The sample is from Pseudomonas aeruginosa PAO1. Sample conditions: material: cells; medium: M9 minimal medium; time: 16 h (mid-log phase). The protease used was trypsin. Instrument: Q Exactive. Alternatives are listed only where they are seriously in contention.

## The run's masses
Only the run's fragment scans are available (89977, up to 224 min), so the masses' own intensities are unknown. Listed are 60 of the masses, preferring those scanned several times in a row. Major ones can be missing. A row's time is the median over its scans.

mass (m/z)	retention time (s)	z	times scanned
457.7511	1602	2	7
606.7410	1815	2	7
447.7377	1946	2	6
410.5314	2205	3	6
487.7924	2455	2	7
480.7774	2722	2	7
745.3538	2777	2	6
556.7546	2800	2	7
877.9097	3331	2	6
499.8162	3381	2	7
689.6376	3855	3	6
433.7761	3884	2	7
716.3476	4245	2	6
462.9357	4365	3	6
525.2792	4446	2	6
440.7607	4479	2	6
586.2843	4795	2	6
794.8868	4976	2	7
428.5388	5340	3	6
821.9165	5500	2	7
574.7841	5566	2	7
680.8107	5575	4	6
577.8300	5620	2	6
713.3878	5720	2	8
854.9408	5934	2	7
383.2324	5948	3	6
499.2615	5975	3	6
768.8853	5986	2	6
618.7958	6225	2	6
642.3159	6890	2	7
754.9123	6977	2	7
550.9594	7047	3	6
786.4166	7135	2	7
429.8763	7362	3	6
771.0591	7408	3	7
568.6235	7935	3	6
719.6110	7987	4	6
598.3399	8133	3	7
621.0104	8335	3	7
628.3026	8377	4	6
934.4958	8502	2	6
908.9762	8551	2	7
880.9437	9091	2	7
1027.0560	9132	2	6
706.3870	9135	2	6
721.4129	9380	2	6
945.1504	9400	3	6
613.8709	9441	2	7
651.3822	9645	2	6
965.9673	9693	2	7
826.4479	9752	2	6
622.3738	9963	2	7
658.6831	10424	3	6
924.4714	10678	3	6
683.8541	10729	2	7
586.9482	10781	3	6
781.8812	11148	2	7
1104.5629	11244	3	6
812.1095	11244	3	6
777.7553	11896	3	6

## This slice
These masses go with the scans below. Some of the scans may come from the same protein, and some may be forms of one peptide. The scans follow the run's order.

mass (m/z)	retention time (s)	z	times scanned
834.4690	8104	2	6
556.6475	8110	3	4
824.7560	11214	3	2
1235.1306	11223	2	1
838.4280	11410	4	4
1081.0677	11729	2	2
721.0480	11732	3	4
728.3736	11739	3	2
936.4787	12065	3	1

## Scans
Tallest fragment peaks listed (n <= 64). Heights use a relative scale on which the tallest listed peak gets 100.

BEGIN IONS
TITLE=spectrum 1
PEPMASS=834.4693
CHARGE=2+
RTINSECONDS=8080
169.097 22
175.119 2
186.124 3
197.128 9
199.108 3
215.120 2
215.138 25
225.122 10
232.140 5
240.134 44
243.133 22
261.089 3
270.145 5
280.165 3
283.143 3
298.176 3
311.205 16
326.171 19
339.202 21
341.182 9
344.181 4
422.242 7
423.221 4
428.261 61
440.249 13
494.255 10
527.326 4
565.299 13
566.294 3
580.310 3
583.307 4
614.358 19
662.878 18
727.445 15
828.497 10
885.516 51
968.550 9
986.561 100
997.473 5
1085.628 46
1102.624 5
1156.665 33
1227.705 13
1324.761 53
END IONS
Best hit: ELTPAAVTGTLSVPVGR
Assignment confidence: 99%
Next best: none
From: Aspartate-semialdehyde dehydrogenase (asd, Q51344)
Ions assigned: 169.097 [int PA], 175.119 [y_1], 197.128 [int VP], 199.108 [int TP], 215.138 [a_2], 225.122 [b_2-18], 232.140 [y_2], 240.134 [int PAA], 243.133 [b_2], 270.145 [int TPA], 326.171 [b_3-18], 339.202 [int PAAV], 341.182 [int TPAA], 344.181 [b_3], 423.221 [b_4-18], 428.261 [y_4], 440.249 [int PAAVT], 494.255 [b_5-18], 527.326 [y_5], 565.299 [b_6-18], 583.307 [b_6], 614.358 [y_6], 662.878 [y_14^2], 727.445 [y_7], 828.497 [y_8], 885.516 [y_9], 968.550 [y_10-18], 986.561 [y_10], 1085.628 [y_11], 1156.665 [y_12], 1227.705 [y_13], 1324.761 [y_14]

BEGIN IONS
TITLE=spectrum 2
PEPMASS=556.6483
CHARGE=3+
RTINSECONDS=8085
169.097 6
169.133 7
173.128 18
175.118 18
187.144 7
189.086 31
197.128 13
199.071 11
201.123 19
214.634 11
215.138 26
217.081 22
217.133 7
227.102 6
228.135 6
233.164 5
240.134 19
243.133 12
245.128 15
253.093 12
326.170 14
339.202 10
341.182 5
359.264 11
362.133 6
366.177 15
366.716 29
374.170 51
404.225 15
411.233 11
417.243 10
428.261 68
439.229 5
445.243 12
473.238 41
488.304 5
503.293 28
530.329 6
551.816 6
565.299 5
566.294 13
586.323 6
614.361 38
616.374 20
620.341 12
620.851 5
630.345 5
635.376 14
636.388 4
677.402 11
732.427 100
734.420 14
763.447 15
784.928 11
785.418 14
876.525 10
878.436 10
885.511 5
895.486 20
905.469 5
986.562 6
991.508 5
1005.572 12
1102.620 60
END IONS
Same neutral mass as scan 1, in a different charge state and at about the same time. Shared peaks include that scan's b_2, y_1, y_4, y_6, y_9 and y_10.
Best hit: ELTPAAVTGTLSVPVGR
Assignment confidence: 90%
Next best: none
From: Aspartate-semialdehyde dehydrogenase (asd, Q51344)
Ions assigned: 175.118 [y_1], 214.634 [y_4^2], 215.138 [a_2], 240.134 [int PAA], 243.133 [b_2], 326.170 [b_3-18], 339.202 [int PAAV], 341.182 [int TPAA], 411.233 [y_4-17], 428.261 [y_4], 565.299 [b_6-18], 614.361 [y_6], 885.511 [y_9], 986.562 [y_10]
Probably co-isolated: VTLDHPEIFLVQTR/3 at m/z 556.65, with 201.123 [b_2], 404.225 [y_3], 503.293 [y_4], 566.294 [b_5], 616.374 [y_5], 763.447 [y_6], 876.525 [y_7], 905.469 [b_8], 1005.572 [y_8], 1102.620 [y_9]

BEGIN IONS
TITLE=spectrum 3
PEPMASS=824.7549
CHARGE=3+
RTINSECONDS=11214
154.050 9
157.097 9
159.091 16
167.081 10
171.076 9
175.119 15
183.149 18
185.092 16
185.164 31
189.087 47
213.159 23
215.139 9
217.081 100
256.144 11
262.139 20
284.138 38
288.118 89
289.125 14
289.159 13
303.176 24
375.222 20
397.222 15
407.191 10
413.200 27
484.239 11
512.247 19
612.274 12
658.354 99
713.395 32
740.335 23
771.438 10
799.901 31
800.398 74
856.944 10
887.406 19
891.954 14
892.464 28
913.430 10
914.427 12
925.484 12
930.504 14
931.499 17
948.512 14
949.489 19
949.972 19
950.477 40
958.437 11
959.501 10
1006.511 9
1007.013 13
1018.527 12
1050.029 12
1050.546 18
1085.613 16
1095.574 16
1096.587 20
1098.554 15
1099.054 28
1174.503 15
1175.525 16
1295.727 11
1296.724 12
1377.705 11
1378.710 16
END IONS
Best hit: SEAFPTEHFGAPLGGSLIPWIDK picked at isotope +3
Assignment confidence: 90%
Next best: none
From: Aspartate-semialdehyde dehydrogenase (asd, Q51344)
Ions assigned: 159.091 [W immonium], 189.087 [a_2], 217.081 [b_2], 262.139 [y_2], 288.118 [b_3], 375.222 [y_3], 397.222 [int IPW], 512.247 [int PWID], 612.274 [int PTEHF], 658.354 [y_5], 771.438 [y_6], 1174.503 [b_11], 1295.727 [y_12], 1296.724 [y_12+i]

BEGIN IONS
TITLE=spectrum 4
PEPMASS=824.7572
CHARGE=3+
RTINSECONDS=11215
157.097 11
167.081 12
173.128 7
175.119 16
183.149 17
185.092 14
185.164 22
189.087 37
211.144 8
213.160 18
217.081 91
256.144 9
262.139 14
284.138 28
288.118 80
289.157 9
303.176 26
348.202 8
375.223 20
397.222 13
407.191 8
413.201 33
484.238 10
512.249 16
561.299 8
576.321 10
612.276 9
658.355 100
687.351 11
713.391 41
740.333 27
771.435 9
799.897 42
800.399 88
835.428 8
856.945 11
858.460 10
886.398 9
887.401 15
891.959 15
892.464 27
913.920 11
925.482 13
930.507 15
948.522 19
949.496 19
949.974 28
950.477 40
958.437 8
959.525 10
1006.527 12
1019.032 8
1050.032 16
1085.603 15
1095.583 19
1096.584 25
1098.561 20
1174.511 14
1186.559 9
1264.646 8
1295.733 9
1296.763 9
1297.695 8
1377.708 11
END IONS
Best hit: SEAFPTEHFGAPLGGSLIPWIDK picked at isotope +3
Assignment confidence: 90%
Next best: none
From: Aspartate-semialdehyde dehydrogenase (asd, Q51344)
Ions assigned: 189.087 [a_2], 217.081 [b_2], 262.139 [y_2], 288.118 [b_3], 375.223 [y_3], 397.222 [int IPW], 512.249 [int PWID], 561.299 [y_4], 612.276 [int PTEHF], 658.355 [y_5], 771.435 [y_6], 1085.603 [y_10], 1174.511 [b_11], 1295.733 [y_12]

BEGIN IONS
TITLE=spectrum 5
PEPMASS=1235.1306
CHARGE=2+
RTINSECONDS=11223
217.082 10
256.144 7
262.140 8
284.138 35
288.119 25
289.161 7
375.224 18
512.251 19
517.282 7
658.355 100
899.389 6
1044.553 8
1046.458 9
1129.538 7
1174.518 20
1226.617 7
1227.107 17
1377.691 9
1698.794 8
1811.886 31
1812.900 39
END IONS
Best hit: SEAFPTEHFGAPLGGSLIPWIDK
Assignment confidence: 90%
Next best: none
From: Aspartate-semialdehyde dehydrogenase (asd, Q51344)
Ions assigned: 217.082 [b_2], 256.144 [int PW-28], 262.140 [y_2], 284.138 [int PW], 288.119 [b_3], 375.224 [y_3], 512.251 [int PWID], 658.355 [y_5], 899.389 [b_8], 1046.458 [b_9], 1174.518 [b_11], 1226.617 [precursor-17^2], 1811.886 [b_18], 1812.900 [b_18+i]

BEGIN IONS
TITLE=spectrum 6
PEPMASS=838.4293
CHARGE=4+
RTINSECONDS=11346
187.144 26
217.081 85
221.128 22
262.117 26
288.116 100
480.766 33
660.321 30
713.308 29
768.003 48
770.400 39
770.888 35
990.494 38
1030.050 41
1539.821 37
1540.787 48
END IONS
Compared with scan 5, the neutral mass is about 881.44 Da heavier. Shared peaks include scan 5's b_2 and b_3. Moved by the same mass: that scan's y_5 to 1539.821 (y_13 here).
Best hit: SEAFPTEHFGAPLGGSLIPWIDKELPNGQSR
Assignment confidence: 60%
Next best: none
From: Aspartate-semialdehyde dehydrogenase (asd, Q51344), if the peptide is right
Ions assigned: 217.081 [b_2], 288.116 [b_3], 770.400 [y_13^2], 1539.821 [y_13]

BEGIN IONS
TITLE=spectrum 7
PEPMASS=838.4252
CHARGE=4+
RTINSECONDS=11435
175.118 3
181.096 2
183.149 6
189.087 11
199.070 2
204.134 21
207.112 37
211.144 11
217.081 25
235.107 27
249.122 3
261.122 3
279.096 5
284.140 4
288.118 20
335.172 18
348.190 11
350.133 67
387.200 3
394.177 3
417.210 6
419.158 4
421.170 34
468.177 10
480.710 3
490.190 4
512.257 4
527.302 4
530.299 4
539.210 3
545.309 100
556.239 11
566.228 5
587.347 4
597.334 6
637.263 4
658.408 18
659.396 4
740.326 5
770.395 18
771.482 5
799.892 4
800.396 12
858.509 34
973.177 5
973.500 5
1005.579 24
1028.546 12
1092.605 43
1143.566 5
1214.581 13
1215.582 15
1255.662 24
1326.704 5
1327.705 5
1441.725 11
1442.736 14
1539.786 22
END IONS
Relative to scan 5, the neutral mass is about 881.43 Da heavier. The peaks in common include that scan's b_2 and b_3. Shifted by that mass: that scan's y_2 to 1143.566 (y_10 here), y_5 to 1539.786 (y_13 here).
Best hit: SEAFPTEHFGAPLGGSLIPWIDKELPNGQSR
Assignment confidence: 60%
Next best: none
From: Aspartate-semialdehyde dehydrogenase (asd, Q51344), if the peptide is right
Ions assigned: 175.118 [y_1], 189.087 [a_2], 199.070 [b_2-18], 217.081 [b_2], 288.118 [b_3], 770.395 [y_13^2], 1028.546 [y_9], 1143.566 [y_10], 1442.736 [y_12], 1539.786 [y_13]

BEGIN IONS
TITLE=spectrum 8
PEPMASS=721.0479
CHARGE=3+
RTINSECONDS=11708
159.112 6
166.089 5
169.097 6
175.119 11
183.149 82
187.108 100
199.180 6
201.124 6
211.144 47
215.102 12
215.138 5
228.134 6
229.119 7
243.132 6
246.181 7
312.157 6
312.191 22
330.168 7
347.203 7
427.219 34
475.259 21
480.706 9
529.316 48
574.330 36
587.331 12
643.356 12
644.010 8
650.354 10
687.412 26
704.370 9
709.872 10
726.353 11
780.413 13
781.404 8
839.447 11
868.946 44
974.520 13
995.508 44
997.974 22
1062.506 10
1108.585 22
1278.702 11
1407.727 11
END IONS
Best hit: DVPLTDIEGLISQHNPWVK
Assignment confidence: 99%
Next best: none
From: Aspartate-semialdehyde dehydrogenase (asd, Q51344)
Ions assigned: 183.149 [int PL-28], 187.108 [a_2], 201.124 [int IS], 211.144 [int PL], 215.102 [b_2], 215.138 [int LT], 229.119 [int DI], 243.132 [int IE], 246.181 [y_2], 312.157 [b_3], 312.191 [int PLT], 330.168 [int LTD], 427.219 [int PLTD], 529.316 [y_4], 643.356 [y_5], 704.370 [y_12^2], 780.413 [y_6], 868.946 [y_15^2], 995.508 [y_8], 1108.585 [y_9], 1278.702 [y_11], 1407.727 [y_12]

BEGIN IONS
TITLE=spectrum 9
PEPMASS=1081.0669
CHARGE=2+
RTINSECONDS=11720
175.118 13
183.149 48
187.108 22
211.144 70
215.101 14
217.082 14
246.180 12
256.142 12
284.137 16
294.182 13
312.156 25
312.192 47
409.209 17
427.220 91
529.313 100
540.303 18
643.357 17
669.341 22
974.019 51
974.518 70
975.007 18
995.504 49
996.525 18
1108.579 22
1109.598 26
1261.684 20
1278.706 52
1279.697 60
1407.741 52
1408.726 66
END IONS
The same neutral mass as scan 8, at another charge and at about the same time. Shared peaks include scan 8's b_3, y_2, y_4, y_5, y_8, y_9, y_11 and y_12.
Best hit: DVPLTDIEGLISQHNPWVK
Assignment confidence: 99%
Next best: none
From: Aspartate-semialdehyde dehydrogenase (asd, Q51344)
Ions assigned: 183.149 [int PL-28], 187.108 [a_2], 211.144 [int PL], 215.101 [b_2], 217.082 [int TD], 246.180 [y_2], 256.142 [int PW-28], 284.137 [int PW], 294.182 [int PLT-18], 312.156 [b_3], 312.192 [int PLT], 427.220 [int PLTD], 529.313 [y_4], 540.303 [int PLTDI], 643.357 [y_5], 669.341 [int PLTDIE], 974.019 [y_17^2], 974.518 [y_17^2+i], 995.504 [y_8], 1108.579 [y_9], 1261.684 [y_11-17], 1278.706 [y_11], 1407.741 [y_12]

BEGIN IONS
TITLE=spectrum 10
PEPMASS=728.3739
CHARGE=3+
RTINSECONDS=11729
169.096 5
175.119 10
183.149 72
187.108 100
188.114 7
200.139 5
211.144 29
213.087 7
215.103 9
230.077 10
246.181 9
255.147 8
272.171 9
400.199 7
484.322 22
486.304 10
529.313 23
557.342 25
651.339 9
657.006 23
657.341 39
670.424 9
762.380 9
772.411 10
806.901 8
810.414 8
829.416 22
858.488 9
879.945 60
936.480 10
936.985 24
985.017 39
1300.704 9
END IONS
Best hit: DVPLTDIEGLISQHNPWVK plus a sodium ion in place of a proton (+21.982 Da), site not determined
Assignment confidence: 40%
Next best: none
From: Aspartate-semialdehyde dehydrogenase (asd, Q51344), if the peptide is right
Ions assigned: 183.149 [int PL-28], 187.108 [a_2], 188.114 [a_2+i], 211.144 [int PL], 215.103 [b_2], 246.181 [y_2], 529.313 [y_4], 657.006 [y_17^3], 657.341 [y_17^3+i], 762.380 [b_14-17^2], 829.416 [y_14^2], 879.945 [y_15^2], 936.480 [y_16^2], 985.017 [y_17^2]

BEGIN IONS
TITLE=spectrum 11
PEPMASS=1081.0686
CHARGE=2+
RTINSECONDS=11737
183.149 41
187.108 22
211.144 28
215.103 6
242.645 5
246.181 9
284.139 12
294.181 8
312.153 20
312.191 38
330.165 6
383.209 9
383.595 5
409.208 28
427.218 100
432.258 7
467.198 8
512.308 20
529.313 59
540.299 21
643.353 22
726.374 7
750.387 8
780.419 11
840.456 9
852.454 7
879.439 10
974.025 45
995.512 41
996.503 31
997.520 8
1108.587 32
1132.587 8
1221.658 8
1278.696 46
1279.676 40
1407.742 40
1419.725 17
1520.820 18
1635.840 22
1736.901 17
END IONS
Same neutral mass as scan 8, at another charge and at about the same time. Recurring here: scan 8's y_2, y_4, y_5, y_6, y_8, y_9, y_11 and y_12.
Best hit: DVPLTDIEGLISQHNPWVK
Assignment confidence: 99%
Next best: none
From: Aspartate-semialdehyde dehydrogenase (asd, Q51344)
Ions assigned: 183.149 [int PL-28], 187.108 [a_2], 211.144 [int PL], 215.103 [b_2], 246.181 [y_2], 284.139 [int PW], 294.181 [int PLT-18], 312.153 [b_3], 312.191 [int PLT], 330.165 [int LTD], 383.209 [int PWV], 427.218 [int PLTD], 432.258 [y_3], 467.198 [int SQHN], 529.313 [y_4], 540.299 [int PLTDI], 643.353 [y_5], 780.419 [y_6], 974.025 [y_17^2], 995.512 [y_8], 1108.587 [y_9], 1221.658 [y_10], 1278.696 [y_11], 1407.742 [y_12], 1520.820 [y_13], 1635.840 [y_14], 1736.901 [y_15]

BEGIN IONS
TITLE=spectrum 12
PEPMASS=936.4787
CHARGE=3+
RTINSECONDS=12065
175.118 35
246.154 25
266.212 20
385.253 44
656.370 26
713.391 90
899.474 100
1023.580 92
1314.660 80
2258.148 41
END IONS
Best hit: LNMGSQYLGAFTVGDQLLWGAAEPLR
Assignment confidence: 60%
Next best: none
From: Aspartate-semialdehyde dehydrogenase (asd, Q51344), if the peptide is right
Ions assigned: 175.118 [y_1], 385.253 [y_3], 656.370 [y_6], 713.391 [y_7], 899.474 [y_8]

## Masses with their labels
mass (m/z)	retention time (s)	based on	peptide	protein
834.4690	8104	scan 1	ELTPAAVTGTLSVPVGR	asd
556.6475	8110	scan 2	ELTPAAVTGTLSVPVGR	asd
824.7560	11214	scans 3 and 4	SEAFPTEHFGAPLGGSLIPWIDK picked at isotope +3	asd
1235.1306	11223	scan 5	SEAFPTEHFGAPLGGSLIPWIDK	asd
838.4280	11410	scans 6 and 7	SEAFPTEHFGAPLGGSLIPWIDKELPNGQSR (uncertain)	asd, if the peptide is right
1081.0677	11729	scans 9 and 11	DVPLTDIEGLISQHNPWVK	asd
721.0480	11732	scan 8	DVPLTDIEGLISQHNPWVK	asd
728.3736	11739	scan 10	DVPLTDIEGLISQHNPWVK with a sodium ion in place of a proton (+21.982 Da); the site is not settled (only a guess)	asd, if the peptide is right
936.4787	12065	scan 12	LNMGSQYLGAFTVGDQLLWGAAEPLR (uncertain)	asd, if the peptide is right

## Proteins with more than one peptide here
- Scans 1, 2, 3, 4, 5, 8, 9 and 11: 3 peptides of Aspartate-semialdehyde dehydrogenase (asd, Q51344). These scans cover residues 210-232, 286-304 and 316-332 of its 370 residues. Scans 6, 7, 10 and 12 may belong here too.